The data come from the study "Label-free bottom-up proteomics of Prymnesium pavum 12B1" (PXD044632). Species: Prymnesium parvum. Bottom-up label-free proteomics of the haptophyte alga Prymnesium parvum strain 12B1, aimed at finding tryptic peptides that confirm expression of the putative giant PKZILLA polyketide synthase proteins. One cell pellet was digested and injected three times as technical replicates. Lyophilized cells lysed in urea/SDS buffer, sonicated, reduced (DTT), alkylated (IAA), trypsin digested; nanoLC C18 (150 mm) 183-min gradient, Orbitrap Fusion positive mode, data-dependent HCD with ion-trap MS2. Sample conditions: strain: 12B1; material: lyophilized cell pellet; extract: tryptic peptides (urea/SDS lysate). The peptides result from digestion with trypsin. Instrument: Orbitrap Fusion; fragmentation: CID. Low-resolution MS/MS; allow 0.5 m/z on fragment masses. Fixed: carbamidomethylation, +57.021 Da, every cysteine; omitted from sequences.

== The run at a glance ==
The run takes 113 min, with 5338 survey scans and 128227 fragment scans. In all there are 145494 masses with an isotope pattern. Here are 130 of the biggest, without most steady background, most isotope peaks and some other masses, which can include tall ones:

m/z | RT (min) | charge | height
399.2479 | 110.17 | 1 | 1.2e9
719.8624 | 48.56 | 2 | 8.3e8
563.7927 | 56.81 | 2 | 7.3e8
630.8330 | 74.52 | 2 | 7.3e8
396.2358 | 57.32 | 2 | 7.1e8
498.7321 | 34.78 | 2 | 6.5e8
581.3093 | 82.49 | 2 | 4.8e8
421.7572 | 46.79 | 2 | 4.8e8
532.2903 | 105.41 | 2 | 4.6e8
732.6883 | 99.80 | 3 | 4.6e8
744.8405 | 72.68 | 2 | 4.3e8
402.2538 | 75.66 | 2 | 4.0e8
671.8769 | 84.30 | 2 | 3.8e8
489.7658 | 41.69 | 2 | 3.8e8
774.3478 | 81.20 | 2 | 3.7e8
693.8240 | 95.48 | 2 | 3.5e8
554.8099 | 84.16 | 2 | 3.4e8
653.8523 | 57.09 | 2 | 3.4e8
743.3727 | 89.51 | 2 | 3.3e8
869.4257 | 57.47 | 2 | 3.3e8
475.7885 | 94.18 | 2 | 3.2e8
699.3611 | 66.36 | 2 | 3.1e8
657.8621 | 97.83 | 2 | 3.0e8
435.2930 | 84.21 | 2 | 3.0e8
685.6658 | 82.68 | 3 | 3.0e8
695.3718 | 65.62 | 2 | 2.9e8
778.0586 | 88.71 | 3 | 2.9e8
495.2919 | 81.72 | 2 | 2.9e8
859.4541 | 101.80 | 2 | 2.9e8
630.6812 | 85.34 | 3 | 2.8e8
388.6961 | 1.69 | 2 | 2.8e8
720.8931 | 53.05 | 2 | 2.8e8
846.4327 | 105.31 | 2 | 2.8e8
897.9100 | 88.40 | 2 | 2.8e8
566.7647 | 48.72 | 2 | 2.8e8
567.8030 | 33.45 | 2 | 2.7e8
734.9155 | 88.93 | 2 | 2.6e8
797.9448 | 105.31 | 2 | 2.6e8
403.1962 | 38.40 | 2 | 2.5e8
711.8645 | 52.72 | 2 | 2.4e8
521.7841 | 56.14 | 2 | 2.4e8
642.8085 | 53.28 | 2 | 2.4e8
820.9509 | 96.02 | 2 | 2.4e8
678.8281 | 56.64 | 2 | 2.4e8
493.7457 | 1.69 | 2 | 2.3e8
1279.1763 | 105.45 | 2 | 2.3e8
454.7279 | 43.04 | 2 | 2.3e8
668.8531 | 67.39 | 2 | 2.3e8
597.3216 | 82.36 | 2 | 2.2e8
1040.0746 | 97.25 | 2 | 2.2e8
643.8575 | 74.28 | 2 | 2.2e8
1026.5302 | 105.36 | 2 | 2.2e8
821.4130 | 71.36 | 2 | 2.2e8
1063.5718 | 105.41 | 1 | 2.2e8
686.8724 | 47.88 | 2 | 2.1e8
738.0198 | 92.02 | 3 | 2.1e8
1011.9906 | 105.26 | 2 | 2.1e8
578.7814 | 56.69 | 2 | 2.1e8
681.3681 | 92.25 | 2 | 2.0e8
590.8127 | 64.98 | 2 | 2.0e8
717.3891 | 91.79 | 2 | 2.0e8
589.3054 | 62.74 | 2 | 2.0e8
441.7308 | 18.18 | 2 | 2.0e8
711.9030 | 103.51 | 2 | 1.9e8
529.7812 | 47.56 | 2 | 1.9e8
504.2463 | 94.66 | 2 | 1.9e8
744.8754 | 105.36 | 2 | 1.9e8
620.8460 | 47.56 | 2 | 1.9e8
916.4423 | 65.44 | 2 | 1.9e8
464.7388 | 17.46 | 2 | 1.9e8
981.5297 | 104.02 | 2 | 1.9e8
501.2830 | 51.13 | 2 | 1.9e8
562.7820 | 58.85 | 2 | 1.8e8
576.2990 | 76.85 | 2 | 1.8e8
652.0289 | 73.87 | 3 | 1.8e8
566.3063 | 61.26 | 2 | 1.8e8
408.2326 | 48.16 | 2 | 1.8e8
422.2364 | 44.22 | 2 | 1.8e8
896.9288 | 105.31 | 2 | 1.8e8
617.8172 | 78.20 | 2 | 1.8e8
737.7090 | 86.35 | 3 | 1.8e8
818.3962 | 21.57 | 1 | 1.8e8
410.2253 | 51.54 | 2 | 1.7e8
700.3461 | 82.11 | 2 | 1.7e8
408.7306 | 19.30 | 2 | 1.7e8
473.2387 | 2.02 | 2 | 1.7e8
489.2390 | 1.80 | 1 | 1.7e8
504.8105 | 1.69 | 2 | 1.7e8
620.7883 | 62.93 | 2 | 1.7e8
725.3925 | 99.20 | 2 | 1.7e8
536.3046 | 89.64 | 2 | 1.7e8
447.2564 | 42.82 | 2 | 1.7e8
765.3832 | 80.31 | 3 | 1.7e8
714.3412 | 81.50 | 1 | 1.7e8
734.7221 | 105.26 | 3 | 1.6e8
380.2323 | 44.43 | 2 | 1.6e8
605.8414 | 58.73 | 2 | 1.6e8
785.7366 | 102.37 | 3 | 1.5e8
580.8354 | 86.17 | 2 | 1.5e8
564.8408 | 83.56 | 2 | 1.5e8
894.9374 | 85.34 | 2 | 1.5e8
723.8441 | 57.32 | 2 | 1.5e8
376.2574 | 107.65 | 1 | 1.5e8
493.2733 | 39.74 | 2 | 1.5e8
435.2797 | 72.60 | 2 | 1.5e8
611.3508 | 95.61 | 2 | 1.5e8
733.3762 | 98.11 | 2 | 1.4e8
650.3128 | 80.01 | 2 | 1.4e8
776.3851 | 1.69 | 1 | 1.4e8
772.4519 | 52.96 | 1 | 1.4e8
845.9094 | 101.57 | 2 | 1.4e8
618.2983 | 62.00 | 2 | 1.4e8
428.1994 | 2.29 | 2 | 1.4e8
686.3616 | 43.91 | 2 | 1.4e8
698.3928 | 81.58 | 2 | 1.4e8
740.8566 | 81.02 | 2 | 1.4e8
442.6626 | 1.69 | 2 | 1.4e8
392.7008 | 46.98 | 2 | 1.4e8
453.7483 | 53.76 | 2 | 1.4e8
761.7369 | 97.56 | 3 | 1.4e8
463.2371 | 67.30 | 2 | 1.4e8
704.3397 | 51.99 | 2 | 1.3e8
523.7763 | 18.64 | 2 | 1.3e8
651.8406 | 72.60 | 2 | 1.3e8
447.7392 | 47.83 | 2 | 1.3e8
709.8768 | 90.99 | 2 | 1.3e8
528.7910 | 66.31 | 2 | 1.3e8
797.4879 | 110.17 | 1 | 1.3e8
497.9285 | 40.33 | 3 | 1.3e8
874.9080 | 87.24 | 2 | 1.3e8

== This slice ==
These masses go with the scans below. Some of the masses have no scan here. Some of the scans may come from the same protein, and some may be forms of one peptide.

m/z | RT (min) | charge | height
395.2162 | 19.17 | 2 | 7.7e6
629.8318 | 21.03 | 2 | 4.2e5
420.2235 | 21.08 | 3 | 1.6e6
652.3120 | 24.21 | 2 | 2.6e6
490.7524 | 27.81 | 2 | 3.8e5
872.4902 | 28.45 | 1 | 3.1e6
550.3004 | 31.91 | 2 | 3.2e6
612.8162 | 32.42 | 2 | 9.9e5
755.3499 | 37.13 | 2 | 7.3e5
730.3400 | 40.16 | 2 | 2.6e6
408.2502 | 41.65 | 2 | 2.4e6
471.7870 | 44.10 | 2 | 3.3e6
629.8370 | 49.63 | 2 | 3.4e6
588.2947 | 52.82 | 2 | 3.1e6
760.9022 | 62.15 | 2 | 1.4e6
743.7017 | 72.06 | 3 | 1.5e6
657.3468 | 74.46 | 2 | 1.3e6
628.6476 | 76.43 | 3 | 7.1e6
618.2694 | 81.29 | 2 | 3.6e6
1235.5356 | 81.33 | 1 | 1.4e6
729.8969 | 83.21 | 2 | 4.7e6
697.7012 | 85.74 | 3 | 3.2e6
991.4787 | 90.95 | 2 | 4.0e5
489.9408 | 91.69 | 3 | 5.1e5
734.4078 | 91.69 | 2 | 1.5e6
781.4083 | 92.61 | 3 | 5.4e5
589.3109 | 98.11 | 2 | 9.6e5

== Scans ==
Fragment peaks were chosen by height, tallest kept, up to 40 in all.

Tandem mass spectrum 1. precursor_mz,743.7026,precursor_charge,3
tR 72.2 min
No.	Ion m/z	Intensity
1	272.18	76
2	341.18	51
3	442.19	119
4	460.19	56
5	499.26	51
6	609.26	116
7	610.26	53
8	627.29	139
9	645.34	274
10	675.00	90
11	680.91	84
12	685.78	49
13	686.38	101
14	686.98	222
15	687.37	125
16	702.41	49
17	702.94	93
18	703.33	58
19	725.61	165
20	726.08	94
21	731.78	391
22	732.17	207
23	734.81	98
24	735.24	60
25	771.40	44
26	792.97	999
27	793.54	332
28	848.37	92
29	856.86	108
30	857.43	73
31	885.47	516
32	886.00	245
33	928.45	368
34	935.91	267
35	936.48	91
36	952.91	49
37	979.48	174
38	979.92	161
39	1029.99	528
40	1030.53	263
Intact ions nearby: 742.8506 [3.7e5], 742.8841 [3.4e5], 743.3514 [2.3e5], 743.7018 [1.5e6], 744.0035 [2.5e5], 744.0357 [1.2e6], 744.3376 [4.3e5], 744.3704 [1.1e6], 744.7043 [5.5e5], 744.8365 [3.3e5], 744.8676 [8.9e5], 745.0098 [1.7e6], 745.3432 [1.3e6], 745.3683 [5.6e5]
Leading candidate: AVTSTGQPPEEFDVGPLDNKK, 90%
Source protein: Monogalactosyldiacylglycerol synthase (AB1Y20_001739, A0AB34KE45)
Fragment assignments: y7 = 771.40, y14²⁺ = 792.97, y15²⁺ = 856.86, y16²⁺ = 885.47, y17²⁺ = 935.91, y18²⁺ = 979.48, y19²⁺ = 1029.99, b3 = 272.18, b5 = 460.19, b7 = 645.34, b4-H2O = 341.18, b5-H2O = 442.19, b6-H2O = 499.26, b7-H2O = 627.29, y12-H2O²⁺ or y19³⁺ = 686.98

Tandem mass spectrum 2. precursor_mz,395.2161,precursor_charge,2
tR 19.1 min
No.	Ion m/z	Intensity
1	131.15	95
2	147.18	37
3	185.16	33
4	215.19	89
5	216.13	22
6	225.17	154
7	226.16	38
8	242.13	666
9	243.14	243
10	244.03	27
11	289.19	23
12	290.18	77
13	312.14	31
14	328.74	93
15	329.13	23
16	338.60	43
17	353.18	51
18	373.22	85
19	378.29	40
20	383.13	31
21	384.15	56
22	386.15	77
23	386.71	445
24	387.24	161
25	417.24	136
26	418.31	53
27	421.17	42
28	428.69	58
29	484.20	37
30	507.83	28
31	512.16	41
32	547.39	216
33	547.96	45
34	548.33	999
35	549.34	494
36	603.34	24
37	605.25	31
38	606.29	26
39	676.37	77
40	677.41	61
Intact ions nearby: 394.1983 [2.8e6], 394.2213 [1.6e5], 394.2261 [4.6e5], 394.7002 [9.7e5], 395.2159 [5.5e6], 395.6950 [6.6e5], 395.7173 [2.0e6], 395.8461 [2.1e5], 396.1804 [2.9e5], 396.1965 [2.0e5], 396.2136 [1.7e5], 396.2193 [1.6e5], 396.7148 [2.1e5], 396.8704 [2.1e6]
Leading candidate: LQMGAAAK, 98%
Source protein: Glycosyl transferase family 1 domain-containing protein (AB1Y20_005639, A0AB34J6M2)
Fragment assignments: y1 = 147.18, y3 = 289.19, y5 = 417.24, y6 = 548.33, y7 = 676.37, b2 = 242.13, b3 = 373.22, b2-NH3 = 225.17, b5-NH3 = 484.20, y5+i = 418.31

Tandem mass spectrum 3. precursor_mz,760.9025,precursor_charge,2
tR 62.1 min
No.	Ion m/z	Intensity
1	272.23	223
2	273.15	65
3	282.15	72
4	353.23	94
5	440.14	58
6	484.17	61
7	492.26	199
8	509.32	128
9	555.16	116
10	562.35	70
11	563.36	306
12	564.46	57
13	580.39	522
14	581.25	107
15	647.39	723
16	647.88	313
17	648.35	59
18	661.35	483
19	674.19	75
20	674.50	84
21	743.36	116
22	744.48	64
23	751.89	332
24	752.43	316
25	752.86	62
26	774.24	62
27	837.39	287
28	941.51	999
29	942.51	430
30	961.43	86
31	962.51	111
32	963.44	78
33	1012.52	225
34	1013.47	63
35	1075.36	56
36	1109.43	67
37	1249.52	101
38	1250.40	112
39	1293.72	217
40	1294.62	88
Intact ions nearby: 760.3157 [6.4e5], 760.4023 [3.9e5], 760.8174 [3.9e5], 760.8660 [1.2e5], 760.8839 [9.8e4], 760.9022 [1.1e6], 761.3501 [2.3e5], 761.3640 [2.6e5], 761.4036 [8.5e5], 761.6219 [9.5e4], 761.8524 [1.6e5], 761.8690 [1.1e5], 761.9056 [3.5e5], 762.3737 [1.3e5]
Leading candidate: QVPALAPPVSEQER, 90%
Source protein: Monogalactosyldiacylglycerol synthase (AB1Y20_001739, A0AB34KE45)
Fragment assignments: y5 = 648.35, y8 = 941.51, y9 = 1012.52, y12 = 1293.72, y12²⁺ = 647.39, b5 = 509.32, b6 = 580.39, b5-NH3 = 492.26, b6-H2O = 562.35, b6-NH3 or y10²⁺ = 563.36, parent-H2O²⁺ = 751.89, b6+i = 581.25, y8+i = 942.51, y9+i = 1013.47, y12+i = 1294.62

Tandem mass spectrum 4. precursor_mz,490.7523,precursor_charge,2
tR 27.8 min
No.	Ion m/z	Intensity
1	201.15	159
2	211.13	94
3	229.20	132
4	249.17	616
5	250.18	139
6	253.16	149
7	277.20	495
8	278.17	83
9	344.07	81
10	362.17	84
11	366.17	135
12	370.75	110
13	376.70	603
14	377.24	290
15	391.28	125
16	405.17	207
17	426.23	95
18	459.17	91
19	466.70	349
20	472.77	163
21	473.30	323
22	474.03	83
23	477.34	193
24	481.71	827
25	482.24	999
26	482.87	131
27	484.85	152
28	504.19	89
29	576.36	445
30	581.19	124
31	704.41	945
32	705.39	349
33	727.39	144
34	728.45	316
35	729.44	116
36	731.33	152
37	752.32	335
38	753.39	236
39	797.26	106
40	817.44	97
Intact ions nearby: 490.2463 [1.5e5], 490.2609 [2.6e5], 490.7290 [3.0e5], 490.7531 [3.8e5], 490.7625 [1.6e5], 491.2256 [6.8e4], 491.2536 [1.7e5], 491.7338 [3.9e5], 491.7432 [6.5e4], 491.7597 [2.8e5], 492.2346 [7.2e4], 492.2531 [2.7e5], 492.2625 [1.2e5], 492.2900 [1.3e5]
Leading candidate: YLQVDSQK, 99%
Source protein: Protein arginine N-methyltransferase (AB1Y20_014627, A0AB34ICU2)
Fragment assignments: y3 = 362.17, y4 = 477.34, y5 = 576.36, y6 = 704.41, y7 = 817.44, b2 = 277.20, b3 = 405.17, b4 = 504.19, a2 = 249.17, a3 = 377.24, parent-H2O²⁺ = 481.71, y6+i = 705.39

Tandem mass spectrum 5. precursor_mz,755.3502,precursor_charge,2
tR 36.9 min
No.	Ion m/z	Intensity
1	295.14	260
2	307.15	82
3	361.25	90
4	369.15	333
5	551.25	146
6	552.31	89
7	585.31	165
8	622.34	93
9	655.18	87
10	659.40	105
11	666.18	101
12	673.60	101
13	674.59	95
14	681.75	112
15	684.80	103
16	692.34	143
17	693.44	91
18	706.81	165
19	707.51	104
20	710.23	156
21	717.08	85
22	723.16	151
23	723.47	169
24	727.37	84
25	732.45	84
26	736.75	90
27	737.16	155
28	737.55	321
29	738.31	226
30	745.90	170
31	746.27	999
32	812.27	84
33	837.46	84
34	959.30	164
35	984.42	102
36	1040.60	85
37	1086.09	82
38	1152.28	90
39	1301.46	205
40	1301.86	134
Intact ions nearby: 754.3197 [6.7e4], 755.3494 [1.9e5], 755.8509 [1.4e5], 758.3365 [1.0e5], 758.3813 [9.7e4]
Leading candidate: HATDTFTNAAM(ox)VSK, 90%
Source protein: Glycosyl transferase family 1 domain-containing protein (AB1Y20_005639, A0AB34J6M2)
Fragment assignments: y5 = 551.25, y6 = 622.34, y7²⁺ = 369.15, y8 = 837.46, y9 = 984.42, y12 = 1301.46, b9 = 959.30, b6-H2O = 655.18, parent-H2O²⁺ = 746.27

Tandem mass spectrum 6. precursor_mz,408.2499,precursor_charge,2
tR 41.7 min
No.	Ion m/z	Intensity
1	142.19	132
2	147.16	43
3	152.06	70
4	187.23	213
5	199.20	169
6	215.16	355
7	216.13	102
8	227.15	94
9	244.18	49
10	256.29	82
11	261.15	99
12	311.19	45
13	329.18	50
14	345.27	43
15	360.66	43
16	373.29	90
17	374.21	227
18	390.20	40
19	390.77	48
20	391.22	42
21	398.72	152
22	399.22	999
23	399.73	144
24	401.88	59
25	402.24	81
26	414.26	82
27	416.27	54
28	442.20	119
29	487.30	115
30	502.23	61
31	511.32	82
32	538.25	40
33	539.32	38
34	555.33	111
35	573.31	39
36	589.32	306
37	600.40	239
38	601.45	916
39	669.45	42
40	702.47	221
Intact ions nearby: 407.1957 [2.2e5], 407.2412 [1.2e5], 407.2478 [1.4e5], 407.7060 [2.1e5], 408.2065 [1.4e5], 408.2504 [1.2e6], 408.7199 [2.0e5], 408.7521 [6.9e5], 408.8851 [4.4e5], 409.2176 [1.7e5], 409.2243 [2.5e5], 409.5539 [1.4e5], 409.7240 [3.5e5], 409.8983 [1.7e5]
Leading candidate: LTNILNK, 99%
Source protein: valine--tRNA ligase (AB1Y20_012672, A0AB34IJ22)
Fragment assignments: y1 = 147.16, y2 = 261.15, y3 = 374.21, y4 = 487.30, y5 = 601.45, y6 = 702.47, b2 = 215.16, b3 = 329.18, b4 = 442.20, b5 = 555.33, b6 = 669.45, b3-H2O = 311.19, b5-NH3 = 538.25, a2 = 187.23, a4 = 414.26, parent-H2O²⁺ = 399.22

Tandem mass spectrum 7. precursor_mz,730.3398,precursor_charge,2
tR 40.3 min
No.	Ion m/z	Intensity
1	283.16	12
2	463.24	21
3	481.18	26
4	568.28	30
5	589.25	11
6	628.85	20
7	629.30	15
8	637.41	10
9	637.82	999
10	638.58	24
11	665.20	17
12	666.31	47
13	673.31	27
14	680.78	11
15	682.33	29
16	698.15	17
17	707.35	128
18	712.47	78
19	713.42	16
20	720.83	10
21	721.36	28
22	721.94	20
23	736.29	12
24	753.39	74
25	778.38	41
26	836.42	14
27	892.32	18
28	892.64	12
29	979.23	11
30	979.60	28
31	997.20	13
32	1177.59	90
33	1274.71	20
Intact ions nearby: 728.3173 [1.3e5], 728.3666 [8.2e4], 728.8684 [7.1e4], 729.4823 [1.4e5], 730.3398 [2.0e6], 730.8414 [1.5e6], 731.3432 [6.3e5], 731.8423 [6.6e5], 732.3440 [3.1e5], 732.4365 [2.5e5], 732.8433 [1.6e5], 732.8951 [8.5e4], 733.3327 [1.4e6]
Leading candidate: GGAPPTSNAPFSNDK, 99%
Source protein: Glycosyl transferase family 1 domain-containing protein (AB1Y20_005639, A0AB34J6M2)
Fragment assignments: y6 = 707.35, y7 = 778.38, y11 = 1177.59, y12 = 1274.71, y12²⁺ = 637.82, y13²⁺ = 673.31, b4 = 283.16, b6 = 481.18, b7 = 568.28, b8 = 682.33, b9 = 753.39, parent-H2O²⁺ = 721.36

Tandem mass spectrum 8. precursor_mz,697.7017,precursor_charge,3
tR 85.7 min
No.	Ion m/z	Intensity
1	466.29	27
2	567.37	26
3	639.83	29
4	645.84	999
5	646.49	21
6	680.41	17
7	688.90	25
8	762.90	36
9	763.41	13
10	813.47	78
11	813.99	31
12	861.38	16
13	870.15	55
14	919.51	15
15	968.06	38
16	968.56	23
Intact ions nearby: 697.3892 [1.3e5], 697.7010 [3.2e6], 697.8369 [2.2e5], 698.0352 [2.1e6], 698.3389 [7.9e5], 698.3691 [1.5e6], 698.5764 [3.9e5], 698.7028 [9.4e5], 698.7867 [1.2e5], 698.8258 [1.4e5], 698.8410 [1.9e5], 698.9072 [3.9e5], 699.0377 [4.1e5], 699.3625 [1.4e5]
Leading candidate: GVPVLTMPTTGHGEQLLNAR, 90%
Source protein: Monogalactosyldiacylglycerol synthase (AB1Y20_001739, A0AB34KE45)
Fragment assignments: y14²⁺ = 762.90, y15²⁺ = 813.47, y16²⁺ = 870.15, y18²⁺ = 968.06, y18³⁺ = 645.84, b5 = 466.29, b6 = 567.37

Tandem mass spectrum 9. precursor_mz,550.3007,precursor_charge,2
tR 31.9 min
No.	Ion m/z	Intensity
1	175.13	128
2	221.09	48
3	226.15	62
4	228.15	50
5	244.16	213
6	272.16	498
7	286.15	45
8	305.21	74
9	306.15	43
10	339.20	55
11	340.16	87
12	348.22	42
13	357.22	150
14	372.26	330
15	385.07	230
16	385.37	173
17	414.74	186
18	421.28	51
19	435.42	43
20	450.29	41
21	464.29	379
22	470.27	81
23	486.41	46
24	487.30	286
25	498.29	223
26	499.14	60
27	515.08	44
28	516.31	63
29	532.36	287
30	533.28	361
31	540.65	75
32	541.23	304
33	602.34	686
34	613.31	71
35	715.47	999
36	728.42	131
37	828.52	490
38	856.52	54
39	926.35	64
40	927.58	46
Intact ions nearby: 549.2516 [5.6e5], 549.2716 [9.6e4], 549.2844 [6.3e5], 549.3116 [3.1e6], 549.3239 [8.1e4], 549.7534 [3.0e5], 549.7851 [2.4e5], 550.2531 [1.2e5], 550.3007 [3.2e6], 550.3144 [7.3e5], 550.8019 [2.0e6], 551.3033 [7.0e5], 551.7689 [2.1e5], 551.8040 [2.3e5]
Leading candidate: GDVLIDDKPK, 99%
Source protein: Glycosyl transferase family 1 domain-containing protein (AB1Y20_005639, A0AB34J6M2)
Fragment assignments: y3 = 372.26, y4 = 487.30, y5 = 602.34, y6 = 715.47, y7 = 828.52, y7²⁺ = 414.74, y8²⁺ = 464.29, b3 = 272.16, b4 = 385.07, b5 = 498.29, b6 = 613.31, b7 = 728.42, b8 = 856.52, y2-H2O = 226.15, a4 = 357.22, y2 or a3 = 244.16, y4-NH3 or a5 = 470.27, parent-H2O²⁺ = 541.23, b5+i = 499.14

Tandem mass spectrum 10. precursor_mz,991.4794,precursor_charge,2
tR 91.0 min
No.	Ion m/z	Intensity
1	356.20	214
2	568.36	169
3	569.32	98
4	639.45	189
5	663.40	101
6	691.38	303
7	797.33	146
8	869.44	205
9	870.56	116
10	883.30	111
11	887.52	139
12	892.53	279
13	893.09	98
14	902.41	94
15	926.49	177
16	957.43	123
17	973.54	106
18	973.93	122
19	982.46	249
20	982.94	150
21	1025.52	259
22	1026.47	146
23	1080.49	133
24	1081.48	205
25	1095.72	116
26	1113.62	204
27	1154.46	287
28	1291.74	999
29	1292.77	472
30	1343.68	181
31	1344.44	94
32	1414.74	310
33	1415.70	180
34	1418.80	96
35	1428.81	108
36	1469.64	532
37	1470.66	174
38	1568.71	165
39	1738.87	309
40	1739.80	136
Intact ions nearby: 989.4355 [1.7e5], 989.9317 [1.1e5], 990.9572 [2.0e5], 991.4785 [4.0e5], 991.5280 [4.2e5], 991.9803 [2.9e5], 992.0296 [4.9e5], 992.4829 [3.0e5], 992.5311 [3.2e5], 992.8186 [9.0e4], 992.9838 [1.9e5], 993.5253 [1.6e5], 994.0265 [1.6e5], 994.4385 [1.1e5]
Leading candidate: LQTAVSDLEVEYTEEAGK, 90%
Source protein: valine--tRNA ligase (AB1Y20_012672, A0AB34IJ22)
Fragment assignments: y7 = 797.33, y8 = 926.49, y9 = 1025.52, y10 = 1154.46, y13 = 1469.64, y14 = 1568.71, b9 = 957.43, parent-H2O²⁺ = 982.46, y9+i = 1026.47, y13+i = 1470.66

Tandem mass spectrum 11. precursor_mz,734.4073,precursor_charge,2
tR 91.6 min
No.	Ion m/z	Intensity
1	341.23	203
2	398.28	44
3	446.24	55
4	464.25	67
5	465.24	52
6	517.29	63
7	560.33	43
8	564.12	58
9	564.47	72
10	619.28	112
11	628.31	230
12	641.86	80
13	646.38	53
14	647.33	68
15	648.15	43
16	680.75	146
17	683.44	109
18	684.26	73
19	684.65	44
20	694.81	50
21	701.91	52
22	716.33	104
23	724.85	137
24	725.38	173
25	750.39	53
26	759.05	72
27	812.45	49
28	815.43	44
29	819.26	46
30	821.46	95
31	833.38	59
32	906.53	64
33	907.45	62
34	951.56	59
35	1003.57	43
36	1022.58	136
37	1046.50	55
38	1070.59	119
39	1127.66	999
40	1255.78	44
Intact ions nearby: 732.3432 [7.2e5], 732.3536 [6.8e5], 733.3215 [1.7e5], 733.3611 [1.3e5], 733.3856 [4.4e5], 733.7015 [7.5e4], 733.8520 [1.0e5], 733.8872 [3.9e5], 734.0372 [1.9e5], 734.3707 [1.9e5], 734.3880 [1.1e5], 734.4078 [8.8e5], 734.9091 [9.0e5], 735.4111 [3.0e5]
Leading candidate: VLQPEAEAIASLAR, 90%
Source protein: valine--tRNA ligase (AB1Y20_012672, A0AB34IJ22)
Fragment assignments: y4 = 446.24, y5 = 517.29, y11 = 1127.66, y11²⁺ = 564.47, y12 = 1255.78, y12²⁺ = 628.31, b3 = 341.23, b9 = 951.56, b10 = 1022.58, y7-H2O = 683.44, y8-H2O = 812.45, y12-H2O²⁺ = 619.28, b7-NH3 = 750.39, b8-NH3 = 821.46, parent-H2O²⁺ = 725.38

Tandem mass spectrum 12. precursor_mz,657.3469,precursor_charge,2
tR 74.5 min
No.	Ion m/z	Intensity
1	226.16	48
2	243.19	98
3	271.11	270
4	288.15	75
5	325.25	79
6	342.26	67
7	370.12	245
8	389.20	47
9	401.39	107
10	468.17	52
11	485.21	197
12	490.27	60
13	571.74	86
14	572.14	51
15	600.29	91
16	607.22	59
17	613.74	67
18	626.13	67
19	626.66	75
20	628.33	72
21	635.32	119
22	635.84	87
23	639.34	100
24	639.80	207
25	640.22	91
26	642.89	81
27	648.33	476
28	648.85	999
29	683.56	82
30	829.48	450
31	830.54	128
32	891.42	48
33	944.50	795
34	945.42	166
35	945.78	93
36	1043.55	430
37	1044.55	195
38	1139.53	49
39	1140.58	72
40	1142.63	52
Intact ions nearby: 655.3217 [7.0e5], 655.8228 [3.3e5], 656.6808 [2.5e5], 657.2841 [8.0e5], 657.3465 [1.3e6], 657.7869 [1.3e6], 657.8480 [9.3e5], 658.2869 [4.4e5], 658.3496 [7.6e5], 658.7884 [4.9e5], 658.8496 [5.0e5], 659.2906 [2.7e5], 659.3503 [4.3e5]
Leading candidate: GNVVDPIETIEK, 99%
Source protein: valine--tRNA ligase (AB1Y20_012672, A0AB34IJ22)
Fragment assignments: y3 = 389.20, y4 = 490.27, y7 = 829.48, y8 = 944.50, y9 = 1043.55, y10 = 1142.63, y10²⁺ = 571.74, b3 = 271.11, b4 = 370.12, b5 = 485.21, b5-NH3 = 468.17, a3 = 243.19, a4 = 342.26, a11 = 1139.53, parent-H2O²⁺ = 648.33, y7+i = 830.54, y8+i = 945.42, y9+i = 1044.55

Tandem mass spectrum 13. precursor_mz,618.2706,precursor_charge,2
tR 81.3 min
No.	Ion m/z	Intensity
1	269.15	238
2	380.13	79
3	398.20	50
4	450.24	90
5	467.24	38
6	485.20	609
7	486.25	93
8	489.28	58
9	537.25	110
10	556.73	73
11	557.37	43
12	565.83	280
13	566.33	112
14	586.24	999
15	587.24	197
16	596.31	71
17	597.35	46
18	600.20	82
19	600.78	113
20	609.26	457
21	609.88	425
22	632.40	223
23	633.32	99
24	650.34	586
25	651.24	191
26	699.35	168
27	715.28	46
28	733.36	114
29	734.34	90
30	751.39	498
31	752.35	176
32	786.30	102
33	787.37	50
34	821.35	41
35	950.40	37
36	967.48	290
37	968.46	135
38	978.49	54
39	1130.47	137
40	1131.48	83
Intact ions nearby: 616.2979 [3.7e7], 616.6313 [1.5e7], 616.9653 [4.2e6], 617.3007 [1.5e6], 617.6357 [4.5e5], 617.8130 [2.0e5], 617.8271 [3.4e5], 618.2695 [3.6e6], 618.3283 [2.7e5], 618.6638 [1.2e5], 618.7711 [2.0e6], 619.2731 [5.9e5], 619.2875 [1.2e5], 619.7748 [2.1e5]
Leading candidate: STFNSLTSEYS, 99%
Source protein: Glycosyl transferase family 1 domain-containing protein (AB1Y20_005639, A0AB34J6M2)
Fragment assignments: y2 = 269.15, y3 = 398.20, y4 = 485.20, y5 = 586.24, y6 = 699.35, y7 = 786.30, b4 = 450.24, b5 = 537.25, b6 = 650.34, b7 = 751.39, b9 = 967.48, b10 = 1130.47, y3-H2O = 380.13, y4-H2O = 467.24, b6-H2O = 632.40, b7-H2O = 733.36, b8-NH3 = 821.35, b9-NH3 = 950.40, parent-H2O²⁺ = 609.26, y4+i = 486.25, y5+i = 587.24, b6+i = 651.24, b7+i = 752.35, y7+i = 787.37, b9+i = 968.46

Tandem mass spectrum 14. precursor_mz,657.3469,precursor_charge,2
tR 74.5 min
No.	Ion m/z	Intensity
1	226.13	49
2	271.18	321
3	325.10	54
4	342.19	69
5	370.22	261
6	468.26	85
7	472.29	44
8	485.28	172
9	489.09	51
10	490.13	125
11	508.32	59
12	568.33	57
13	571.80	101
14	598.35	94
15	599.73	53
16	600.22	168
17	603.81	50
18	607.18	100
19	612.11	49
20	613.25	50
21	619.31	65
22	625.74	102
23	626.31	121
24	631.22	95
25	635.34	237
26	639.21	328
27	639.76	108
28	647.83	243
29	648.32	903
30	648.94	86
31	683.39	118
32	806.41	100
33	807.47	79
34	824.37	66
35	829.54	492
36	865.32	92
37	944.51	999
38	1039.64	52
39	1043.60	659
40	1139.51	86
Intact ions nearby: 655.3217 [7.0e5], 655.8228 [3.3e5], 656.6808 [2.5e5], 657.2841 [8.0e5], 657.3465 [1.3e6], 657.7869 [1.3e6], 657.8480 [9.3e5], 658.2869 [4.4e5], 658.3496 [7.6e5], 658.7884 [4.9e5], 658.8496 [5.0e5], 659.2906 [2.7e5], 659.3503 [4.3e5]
The same precursor as scan 12 and at about the same time. Shared peaks include scan 12's b3, b4, b5, y4, y7, y8, y9 and y10²⁺.
Leading candidate: GNVVDPIETIEK, 99%
Source protein: valine--tRNA ligase (AB1Y20_012672, A0AB34IJ22)
Fragment assignments: y4 = 490.13, y5 = 619.31, y7 = 829.54, y8 = 944.51, y9 = 1043.60, y10²⁺ = 571.80, b3 = 271.18, b4 = 370.22, b5 = 485.28, b8 = 824.37, y4-H2O = 472.29, b5-NH3 = 468.26, b8-H2O = 806.41, a4 = 342.19, parent-H2O²⁺ = 648.32

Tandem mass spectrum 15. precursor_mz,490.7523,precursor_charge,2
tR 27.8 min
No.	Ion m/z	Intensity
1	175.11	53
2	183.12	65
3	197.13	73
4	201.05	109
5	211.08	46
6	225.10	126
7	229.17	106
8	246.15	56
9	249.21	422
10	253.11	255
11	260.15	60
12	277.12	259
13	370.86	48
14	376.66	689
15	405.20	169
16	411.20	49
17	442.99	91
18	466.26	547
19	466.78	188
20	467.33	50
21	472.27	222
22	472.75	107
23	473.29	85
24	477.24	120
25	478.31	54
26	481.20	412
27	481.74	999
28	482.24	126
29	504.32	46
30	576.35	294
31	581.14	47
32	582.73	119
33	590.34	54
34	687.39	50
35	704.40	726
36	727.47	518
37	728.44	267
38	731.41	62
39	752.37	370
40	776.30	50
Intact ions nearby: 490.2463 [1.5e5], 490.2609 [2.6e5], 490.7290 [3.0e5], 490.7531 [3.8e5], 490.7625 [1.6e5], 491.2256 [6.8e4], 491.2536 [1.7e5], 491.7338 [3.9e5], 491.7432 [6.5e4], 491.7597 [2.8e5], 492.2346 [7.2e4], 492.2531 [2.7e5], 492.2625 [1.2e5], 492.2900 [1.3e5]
The same precursor as scan 4 and at about the same time. Recurring here: scan 4's b2, b3, b4, y4, y5 and y6.
Leading candidate: YLQVDSQK, 90%
Source protein: Protein arginine N-methyltransferase (AB1Y20_014627, A0AB34ICU2)
Fragment assignments: y4 = 477.24, y5 = 576.35, y6 = 704.40, b2 = 277.12, b3 = 405.20, b4 = 504.32, y6-NH3 = 687.39, b2-NH3 = 260.15, a2 = 249.21, parent-H2O²⁺ = 481.74

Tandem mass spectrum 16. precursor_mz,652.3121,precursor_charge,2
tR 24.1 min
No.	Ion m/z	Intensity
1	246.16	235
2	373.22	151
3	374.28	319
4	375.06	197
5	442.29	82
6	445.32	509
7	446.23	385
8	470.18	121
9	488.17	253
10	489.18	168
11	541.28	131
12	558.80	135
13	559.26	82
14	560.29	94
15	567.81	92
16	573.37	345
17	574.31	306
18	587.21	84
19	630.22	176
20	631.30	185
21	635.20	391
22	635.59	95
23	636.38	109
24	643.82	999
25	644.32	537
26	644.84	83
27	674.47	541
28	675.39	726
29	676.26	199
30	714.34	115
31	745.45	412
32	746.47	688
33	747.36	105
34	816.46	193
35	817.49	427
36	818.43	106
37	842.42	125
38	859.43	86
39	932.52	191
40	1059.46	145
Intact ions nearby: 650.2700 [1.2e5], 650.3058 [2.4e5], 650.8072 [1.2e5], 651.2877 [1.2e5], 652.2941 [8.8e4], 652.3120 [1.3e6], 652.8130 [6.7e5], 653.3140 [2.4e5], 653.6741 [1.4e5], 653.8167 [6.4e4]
Leading candidate: IGSDDAATQAQAR, 99%
Source protein: valine--tRNA ligase (AB1Y20_012672, A0AB34IJ22)
Fragment assignments: y2 = 246.16, y3 = 374.28, y4 = 445.32, y5 = 573.37, y6 = 674.47, y7 = 745.45, y8 = 816.46, b4 = 373.22, b5 = 488.17, b6 = 559.26, b7 = 630.22, b9 = 859.43, b5-H2O = 470.18, b6-H2O = 541.28, b9-NH3 = 842.42

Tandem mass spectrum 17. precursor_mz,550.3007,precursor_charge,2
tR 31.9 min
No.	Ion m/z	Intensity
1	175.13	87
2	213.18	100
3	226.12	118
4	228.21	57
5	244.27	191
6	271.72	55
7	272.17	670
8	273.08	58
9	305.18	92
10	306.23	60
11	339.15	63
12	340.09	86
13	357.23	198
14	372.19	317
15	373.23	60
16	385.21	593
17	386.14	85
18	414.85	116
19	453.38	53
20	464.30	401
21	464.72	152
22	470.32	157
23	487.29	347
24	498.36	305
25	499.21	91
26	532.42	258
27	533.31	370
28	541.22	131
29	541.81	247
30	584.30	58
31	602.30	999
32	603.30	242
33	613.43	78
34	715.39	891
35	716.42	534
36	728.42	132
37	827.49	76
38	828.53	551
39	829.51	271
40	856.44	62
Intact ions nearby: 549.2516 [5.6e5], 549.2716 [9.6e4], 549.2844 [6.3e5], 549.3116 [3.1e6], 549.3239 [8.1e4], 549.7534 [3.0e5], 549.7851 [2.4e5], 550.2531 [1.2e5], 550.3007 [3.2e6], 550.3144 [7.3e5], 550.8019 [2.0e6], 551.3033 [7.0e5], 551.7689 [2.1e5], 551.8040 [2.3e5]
The same precursor as scan 9 and at about the same time. The peaks in common include scan 9's b8, y3, y4, y5, y6, y7, y7²⁺ and y8²⁺.
Leading candidate: GDVLIDDKPK, 99%
Source protein: Glycosyl transferase family 1 domain-containing protein (AB1Y20_005639, A0AB34J6M2)
Fragment assignments: y2 = 244.27, y3 = 372.19, y4 = 487.29, y5 = 602.30, y6 = 715.39, y7 = 828.53, y7²⁺ = 414.85, y8²⁺ = 464.30, b3 = 272.17, b4 = 385.21, b5 = 498.36, b6 = 613.43, b7 = 728.42, b8 = 856.44, y2-H2O = 226.12, y5-H2O = 584.30, a4 = 357.23, y4-NH3 or a5 = 470.32, parent-H2O²⁺ = 541.22, y3+i = 373.23, b4+i = 386.14, b5+i = 499.21, y5+i = 603.30, y6+i = 716.42, y7+i = 829.51

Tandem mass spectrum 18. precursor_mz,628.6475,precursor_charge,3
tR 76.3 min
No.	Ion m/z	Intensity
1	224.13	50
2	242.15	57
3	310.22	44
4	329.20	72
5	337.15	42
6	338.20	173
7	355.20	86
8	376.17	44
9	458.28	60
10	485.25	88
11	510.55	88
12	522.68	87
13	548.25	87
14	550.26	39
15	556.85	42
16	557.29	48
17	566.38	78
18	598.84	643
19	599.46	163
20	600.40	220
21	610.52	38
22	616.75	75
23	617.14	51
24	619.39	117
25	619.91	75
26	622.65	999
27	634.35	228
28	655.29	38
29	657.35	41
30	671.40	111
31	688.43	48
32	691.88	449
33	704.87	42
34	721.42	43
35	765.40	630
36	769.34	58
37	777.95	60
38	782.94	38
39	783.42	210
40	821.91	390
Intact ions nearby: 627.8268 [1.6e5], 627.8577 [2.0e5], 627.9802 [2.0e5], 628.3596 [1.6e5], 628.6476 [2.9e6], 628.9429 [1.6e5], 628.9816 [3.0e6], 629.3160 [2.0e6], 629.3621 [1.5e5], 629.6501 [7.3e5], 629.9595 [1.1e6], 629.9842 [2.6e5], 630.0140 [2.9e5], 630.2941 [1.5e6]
Leading candidate: QLIFDAPYNQHVEGPR, 99%
Source protein: Glycosyl transferase family 1 domain-containing protein (AB1Y20_005639, A0AB34J6M2)
Fragment assignments: y3 = 329.20, y4 = 458.28, y5 = 557.29, y9²⁺ = 550.26, y10²⁺ = 598.84, y11²⁺ = 634.35, y12²⁺ = 691.88, y13²⁺ = 765.40, y13³⁺ = 510.55, y14²⁺ = 821.91, y14³⁺ = 548.25, b2 = 242.15, b3 = 355.20, b6 = 688.43, b2-H2O = 224.13, b3-H2O = 337.15, b3-NH3 = 338.20, b4-NH3 = 485.25, b5-NH3 = 600.40, b6-NH3 = 671.40, b9-H2O²⁺ = 522.68, parent-H2O³⁺ = 622.65

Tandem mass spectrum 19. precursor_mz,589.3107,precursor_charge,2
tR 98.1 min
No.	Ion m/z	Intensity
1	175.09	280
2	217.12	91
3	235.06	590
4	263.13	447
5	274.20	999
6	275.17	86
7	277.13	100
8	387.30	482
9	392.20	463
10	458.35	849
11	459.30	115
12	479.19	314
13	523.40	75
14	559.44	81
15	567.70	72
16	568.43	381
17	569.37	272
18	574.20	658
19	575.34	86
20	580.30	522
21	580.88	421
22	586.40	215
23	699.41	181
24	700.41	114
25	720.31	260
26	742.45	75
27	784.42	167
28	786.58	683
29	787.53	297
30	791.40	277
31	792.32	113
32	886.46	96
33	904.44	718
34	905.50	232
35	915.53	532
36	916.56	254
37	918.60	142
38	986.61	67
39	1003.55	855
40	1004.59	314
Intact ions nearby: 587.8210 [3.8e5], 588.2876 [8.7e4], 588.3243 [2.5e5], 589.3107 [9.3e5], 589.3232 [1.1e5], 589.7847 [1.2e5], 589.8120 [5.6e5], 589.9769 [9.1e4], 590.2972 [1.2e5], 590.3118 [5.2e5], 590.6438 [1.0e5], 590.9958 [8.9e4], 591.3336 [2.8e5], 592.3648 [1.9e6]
Leading candidate: DFESLQALVR, 99%
Source protein: valine--tRNA ligase (AB1Y20_012672, A0AB34IJ22)
Fragment assignments: y1 = 175.09, y2 = 274.20, y3 = 387.30, y4 = 458.35, y5 = 586.40, y6 = 699.41, y7 = 786.58, y8 = 915.53, b2 = 263.13, b3 = 392.20, b4 = 479.19, b6 = 720.31, b7 = 791.40, b8 = 904.44, b9 = 1003.55, b8-H2O = 886.46, b9-NH3 = 986.61, a2 = 235.06, parent-H2O²⁺ = 580.30, y4+i = 459.30, y7+i = 787.53, b7+i = 792.32, b8+i = 905.50, y8+i = 916.56, b9+i = 1004.59

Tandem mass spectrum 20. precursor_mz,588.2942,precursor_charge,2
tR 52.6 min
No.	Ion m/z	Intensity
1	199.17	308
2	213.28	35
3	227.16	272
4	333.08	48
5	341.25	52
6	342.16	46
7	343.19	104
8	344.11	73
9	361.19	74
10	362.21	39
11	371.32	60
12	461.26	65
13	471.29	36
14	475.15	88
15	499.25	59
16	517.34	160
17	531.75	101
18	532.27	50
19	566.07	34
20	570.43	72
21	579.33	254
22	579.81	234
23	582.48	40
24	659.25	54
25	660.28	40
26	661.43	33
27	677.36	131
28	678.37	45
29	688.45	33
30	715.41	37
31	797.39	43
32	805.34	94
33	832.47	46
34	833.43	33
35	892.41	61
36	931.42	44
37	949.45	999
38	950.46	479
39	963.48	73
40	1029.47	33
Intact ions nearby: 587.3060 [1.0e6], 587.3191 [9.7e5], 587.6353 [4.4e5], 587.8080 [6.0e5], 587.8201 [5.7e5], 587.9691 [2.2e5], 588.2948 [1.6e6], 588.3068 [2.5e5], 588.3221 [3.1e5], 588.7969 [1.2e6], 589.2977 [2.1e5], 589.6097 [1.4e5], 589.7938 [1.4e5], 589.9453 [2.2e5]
Leading candidate: IIGSQCPSWK, 99%
Source protein: Glycosyl transferase family 1 domain-containing protein (AB1Y20_005639, A0AB34J6M2)
Fragment assignments: y2 = 333.08, y4 = 517.34, y5 = 677.36, y6 = 805.34, y7 = 892.41, y8 = 949.45, y8²⁺ = 475.15, y9²⁺ = 531.75, b2 = 227.16, b4 = 371.32, b9 = 1029.47, y8-H2O = 931.42, a2 = 199.17, a4 = 343.19, a5 = 471.29, parent-H2O²⁺ = 579.33, y5+i = 678.37, y8+i = 950.46

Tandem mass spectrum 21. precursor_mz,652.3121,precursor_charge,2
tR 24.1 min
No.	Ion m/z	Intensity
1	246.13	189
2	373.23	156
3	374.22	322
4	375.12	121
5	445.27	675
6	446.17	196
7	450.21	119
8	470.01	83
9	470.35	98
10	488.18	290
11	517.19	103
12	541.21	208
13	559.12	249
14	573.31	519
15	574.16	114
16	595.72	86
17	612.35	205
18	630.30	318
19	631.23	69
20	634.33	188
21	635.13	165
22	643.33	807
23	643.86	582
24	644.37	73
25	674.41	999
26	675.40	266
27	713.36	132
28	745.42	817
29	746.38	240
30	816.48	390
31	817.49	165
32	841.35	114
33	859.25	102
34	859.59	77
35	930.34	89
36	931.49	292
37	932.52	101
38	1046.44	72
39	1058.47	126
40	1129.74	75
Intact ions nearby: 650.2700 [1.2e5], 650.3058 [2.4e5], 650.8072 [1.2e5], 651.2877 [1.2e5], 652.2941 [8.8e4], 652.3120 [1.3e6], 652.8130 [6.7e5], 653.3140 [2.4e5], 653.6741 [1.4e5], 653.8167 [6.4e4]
Same precursor as scan 16 and at about the same time. The peaks in common include scan 16's b9, y2, y3, y4, y5, y6, y7 and y8.
Leading candidate: IGSDDAATQAQAR, 99%
Source protein: valine--tRNA ligase (AB1Y20_012672, A0AB34IJ22)
Fragment assignments: y2 = 246.13, y3 = 374.22, y4 = 445.27, y5 = 573.31, y6 = 674.41, y7 = 745.42, y8 = 816.48, y9 = 931.49, y10 = 1046.44, y12²⁺ = 595.72, b4 = 373.23, b5 = 488.18, b6 = 559.12, b7 = 630.30, b9 = 859.25, b10 = 930.34, b11 = 1058.47, b5-H2O = 470.35, b6-H2O = 541.21, b7-H2O = 612.35, b8-H2O = 713.36, b9-H2O = 841.35, parent-H2O²⁺ = 643.33, y4+i = 446.17, y5+i = 574.16, b7+i = 631.23, y6+i = 675.40, y7+i = 746.38, y8+i = 817.49, y9+i = 932.52

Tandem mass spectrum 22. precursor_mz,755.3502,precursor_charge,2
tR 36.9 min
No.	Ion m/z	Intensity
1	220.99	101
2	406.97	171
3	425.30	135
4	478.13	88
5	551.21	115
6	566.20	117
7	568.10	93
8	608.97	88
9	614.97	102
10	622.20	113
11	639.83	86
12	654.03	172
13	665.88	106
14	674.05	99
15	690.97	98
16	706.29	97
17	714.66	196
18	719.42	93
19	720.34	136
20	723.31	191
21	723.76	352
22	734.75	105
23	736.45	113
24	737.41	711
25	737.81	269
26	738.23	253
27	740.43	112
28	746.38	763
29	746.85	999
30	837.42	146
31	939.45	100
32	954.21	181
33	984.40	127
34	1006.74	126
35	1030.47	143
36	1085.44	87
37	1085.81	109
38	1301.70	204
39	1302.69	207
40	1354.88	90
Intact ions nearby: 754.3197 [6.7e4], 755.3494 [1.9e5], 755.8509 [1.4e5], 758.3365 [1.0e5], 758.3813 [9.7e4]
Same precursor as scan 5 and at about the same time. The peaks in common include that scan's y5, y6, y8, y9 and y12.
Leading candidate: HATDTFTNAAM(ox)VSK, 99%
Source protein: Glycosyl transferase family 1 domain-containing protein (AB1Y20_005639, A0AB34J6M2)
Fragment assignments: y5 = 551.21, y6 = 622.20, y7 = 736.45, y8 = 837.42, y9 = 984.40, y10 = 1085.44, y12 = 1301.70, b4 = 425.30, b10 = 1030.47, y7-NH3 = 719.42, parent-H2O²⁺ = 746.85, y12+i = 1302.69

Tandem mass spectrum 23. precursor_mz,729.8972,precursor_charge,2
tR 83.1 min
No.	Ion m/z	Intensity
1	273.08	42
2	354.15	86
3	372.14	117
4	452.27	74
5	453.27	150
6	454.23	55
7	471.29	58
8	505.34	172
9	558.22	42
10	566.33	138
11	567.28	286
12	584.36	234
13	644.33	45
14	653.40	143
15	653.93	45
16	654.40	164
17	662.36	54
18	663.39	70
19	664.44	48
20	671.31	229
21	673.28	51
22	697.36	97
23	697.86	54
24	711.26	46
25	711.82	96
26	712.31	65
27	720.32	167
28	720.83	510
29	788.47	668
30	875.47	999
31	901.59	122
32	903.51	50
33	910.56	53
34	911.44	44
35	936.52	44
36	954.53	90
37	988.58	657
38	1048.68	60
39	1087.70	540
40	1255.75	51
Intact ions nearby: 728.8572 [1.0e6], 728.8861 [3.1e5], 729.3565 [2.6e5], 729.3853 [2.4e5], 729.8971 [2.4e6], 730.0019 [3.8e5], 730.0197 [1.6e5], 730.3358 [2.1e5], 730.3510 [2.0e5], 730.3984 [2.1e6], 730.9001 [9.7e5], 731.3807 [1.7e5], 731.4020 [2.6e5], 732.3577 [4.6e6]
Leading candidate: GNTVVLSPSVGPFGK, 99%
Source protein: Glycosyl transferase family 1 domain-containing protein (AB1Y20_005639, A0AB34J6M2)
Fragment assignments: y5 = 505.34, y8 = 788.47, y9 = 875.47, y10 = 988.58, y11 = 1087.70, y13²⁺ = 644.33, b3 = 273.08, b4 = 372.14, b5 = 471.29, b6 = 584.36, b7 = 671.31, b10 = 954.53, b13 = 1255.75, y7-H2O = 673.28, b4-H2O = 354.15, b5-H2O = 453.27, b6-H2O = 566.33, b6-NH3 = 567.28, b7-H2O = 653.40, b7-NH3 = 654.40, b10-H2O = 936.52, parent-H2O²⁺ = 720.83

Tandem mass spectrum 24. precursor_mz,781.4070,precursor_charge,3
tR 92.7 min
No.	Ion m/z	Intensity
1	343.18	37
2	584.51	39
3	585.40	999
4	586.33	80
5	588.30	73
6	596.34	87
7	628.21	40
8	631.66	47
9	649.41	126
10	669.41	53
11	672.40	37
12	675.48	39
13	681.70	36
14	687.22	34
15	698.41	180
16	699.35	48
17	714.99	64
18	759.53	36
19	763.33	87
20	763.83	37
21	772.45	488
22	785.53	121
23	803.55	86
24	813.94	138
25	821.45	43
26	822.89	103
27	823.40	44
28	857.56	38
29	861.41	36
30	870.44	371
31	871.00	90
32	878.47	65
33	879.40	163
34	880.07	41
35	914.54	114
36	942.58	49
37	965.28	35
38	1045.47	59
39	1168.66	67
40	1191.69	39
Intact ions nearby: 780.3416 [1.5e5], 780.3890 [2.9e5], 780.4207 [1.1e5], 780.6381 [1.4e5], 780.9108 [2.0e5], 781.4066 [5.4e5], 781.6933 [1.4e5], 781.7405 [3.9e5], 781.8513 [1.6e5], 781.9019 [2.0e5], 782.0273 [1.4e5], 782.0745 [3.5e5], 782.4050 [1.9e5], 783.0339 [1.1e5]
Leading candidate: AALAVSRPMTAVEMESLPLAER, 90%
Source protein: valine--tRNA ligase (AB1Y20_012672, A0AB34IJ22)
Fragment assignments: y5 = 585.40, y6 = 698.41, y7 = 785.53, y8 = 914.54, y9 = 1045.47, b7 = 669.41, b12 = 1168.66, b13²⁺ = 649.41, b16²⁺ = 822.89, b16-H2O²⁺ = 813.94, b17-H2O²⁺ = 870.44, b17²⁺ or b9-H2O = 879.40, y5+i = 586.33, y6+i = 699.35

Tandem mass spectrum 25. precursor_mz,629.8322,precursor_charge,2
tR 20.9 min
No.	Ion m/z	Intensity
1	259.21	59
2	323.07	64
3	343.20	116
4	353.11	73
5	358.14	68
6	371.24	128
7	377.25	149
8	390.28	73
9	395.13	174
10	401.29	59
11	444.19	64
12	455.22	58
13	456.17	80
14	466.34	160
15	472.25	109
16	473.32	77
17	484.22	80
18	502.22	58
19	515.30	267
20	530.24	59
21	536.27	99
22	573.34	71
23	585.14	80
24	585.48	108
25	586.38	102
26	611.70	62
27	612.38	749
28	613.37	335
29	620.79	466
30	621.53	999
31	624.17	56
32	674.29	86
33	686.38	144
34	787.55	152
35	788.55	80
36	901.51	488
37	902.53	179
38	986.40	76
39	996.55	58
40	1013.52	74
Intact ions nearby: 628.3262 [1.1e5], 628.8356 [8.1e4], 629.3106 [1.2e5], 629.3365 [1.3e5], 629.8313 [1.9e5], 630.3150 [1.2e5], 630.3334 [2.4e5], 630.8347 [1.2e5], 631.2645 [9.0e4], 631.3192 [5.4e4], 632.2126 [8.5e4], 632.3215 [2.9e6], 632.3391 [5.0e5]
Leading candidate: NDKNTTPEIVK, 99%
Source protein: Glycosyl transferase family 1 domain-containing protein (AB1Y20_005639, A0AB34J6M2)
Fragment assignments: y5 = 585.48, y6 = 686.38, y7 = 787.55, y8 = 901.51, y9²⁺ = 515.30, b3 = 358.14, b4 = 472.25, b5 = 573.34, b6 = 674.29, b9 = 1013.52, b4-NH3 = 455.22, b9-NH3 = 996.55, a4 = 444.19, parent-H2O²⁺ = 620.79, y7+i = 788.55, y8+i = 902.53

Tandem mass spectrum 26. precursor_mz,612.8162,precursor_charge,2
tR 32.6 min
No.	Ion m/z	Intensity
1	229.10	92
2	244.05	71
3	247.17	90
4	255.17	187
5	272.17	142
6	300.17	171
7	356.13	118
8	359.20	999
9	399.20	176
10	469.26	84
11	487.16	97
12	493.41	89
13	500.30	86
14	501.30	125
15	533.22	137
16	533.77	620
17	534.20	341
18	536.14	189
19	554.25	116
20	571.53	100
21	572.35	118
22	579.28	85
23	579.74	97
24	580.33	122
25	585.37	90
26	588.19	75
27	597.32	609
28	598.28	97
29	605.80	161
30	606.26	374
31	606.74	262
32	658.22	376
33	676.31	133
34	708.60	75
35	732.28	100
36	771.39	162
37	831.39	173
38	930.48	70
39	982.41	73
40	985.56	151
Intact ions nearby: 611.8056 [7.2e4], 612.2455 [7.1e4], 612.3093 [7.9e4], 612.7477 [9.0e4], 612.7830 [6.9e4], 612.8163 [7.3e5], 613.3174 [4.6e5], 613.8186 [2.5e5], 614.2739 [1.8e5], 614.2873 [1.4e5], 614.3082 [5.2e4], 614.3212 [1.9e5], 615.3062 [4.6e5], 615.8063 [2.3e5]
Leading candidate: not identified

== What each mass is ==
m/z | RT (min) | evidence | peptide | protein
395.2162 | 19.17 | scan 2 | LQMGAAAK | Glycosyl transferase family 1 domain-containing protein (A0AB34J6M2)
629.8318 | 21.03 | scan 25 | NDKNTTPEIVK | Glycosyl transferase family 1 domain-containing protein (A0AB34J6M2)
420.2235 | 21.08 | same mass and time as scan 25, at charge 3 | NDKNTTPEIVK | Glycosyl transferase family 1 domain-containing protein (A0AB34J6M2)
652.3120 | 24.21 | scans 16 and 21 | IGSDDAATQAQAR | valine--tRNA ligase (A0AB34IJ22)
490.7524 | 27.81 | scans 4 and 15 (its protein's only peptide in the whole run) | YLQVDSQK | Protein arginine N-methyltransferase (A0AB34ICU2) (rests on one peptide)
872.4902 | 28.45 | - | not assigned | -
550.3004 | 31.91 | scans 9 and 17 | GDVLIDDKPK | Glycosyl transferase family 1 domain-containing protein (A0AB34J6M2)
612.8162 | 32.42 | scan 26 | not assigned | -
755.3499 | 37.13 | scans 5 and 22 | HATDTFTNAAM(ox)VSK | Glycosyl transferase family 1 domain-containing protein (A0AB34J6M2)
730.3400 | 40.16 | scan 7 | GGAPPTSNAPFSNDK | Glycosyl transferase family 1 domain-containing protein (A0AB34J6M2)
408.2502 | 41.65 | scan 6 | LTNILNK | valine--tRNA ligase (A0AB34IJ22)
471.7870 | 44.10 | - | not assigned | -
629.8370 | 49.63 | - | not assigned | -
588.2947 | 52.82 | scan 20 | IIGSQCPSWK | Glycosyl transferase family 1 domain-containing protein (A0AB34J6M2)
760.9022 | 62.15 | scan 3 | QVPALAPPVSEQER | Monogalactosyldiacylglycerol synthase (A0AB34KE45)
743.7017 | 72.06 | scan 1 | AVTSTGQPPEEFDVGPLDNKK | Monogalactosyldiacylglycerol synthase (A0AB34KE45)
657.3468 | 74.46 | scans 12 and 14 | GNVVDPIETIEK | valine--tRNA ligase (A0AB34IJ22)
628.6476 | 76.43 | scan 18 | QLIFDAPYNQHVEGPR | Glycosyl transferase family 1 domain-containing protein (A0AB34J6M2)
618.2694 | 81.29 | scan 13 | STFNSLTSEYS | Glycosyl transferase family 1 domain-containing protein (A0AB34J6M2)
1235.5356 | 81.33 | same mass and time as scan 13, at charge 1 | STFNSLTSEYS | Glycosyl transferase family 1 domain-containing protein (A0AB34J6M2)
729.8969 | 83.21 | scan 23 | GNTVVLSPSVGPFGK | Glycosyl transferase family 1 domain-containing protein (A0AB34J6M2)
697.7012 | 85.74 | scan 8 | GVPVLTMPTTGHGEQLLNAR | Monogalactosyldiacylglycerol synthase (A0AB34KE45)
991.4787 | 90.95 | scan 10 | LQTAVSDLEVEYTEEAGK | valine--tRNA ligase (A0AB34IJ22)
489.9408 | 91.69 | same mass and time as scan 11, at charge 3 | VLQPEAEAIASLAR | valine--tRNA ligase (A0AB34IJ22)
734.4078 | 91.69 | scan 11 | VLQPEAEAIASLAR | valine--tRNA ligase (A0AB34IJ22)
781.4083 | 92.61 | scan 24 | AALAVSRPMTAVEMESLPLAER | valine--tRNA ligase (A0AB34IJ22)
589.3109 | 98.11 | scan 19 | DFESLQALVR | valine--tRNA ligase (A0AB34IJ22)

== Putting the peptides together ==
- Scans 1, 3 and 8: 3 peptides of Monogalactosyldiacylglycerol synthase (AB1Y20_001739, A0AB34KE45). These scans cover residues 26-46, 337-356 and 420-433 of its 485 residues.
- Scans 2, 5, 7, 9, 13, 17, 18, 20, 22, 23 and 25: 9 peptides of Glycosyl transferase family 1 domain-containing protein (AB1Y20_005639, A0AB34J6M2). These scans cover residues 38-52, 91-105, 174-184, 387-394, 396-409, 543-578 and 694-704 of its 704 residues.
- Scans 6, 10, 11, 12, 14, 16, 19, 21 and 24: 7 peptides of valine--tRNA ligase (AB1Y20_012672, A0AB34IJ22). These scans cover residues 271-288, 383-389, 625-636, 693-714, 763-775, 833-842 and 872-885 of its 992 residues.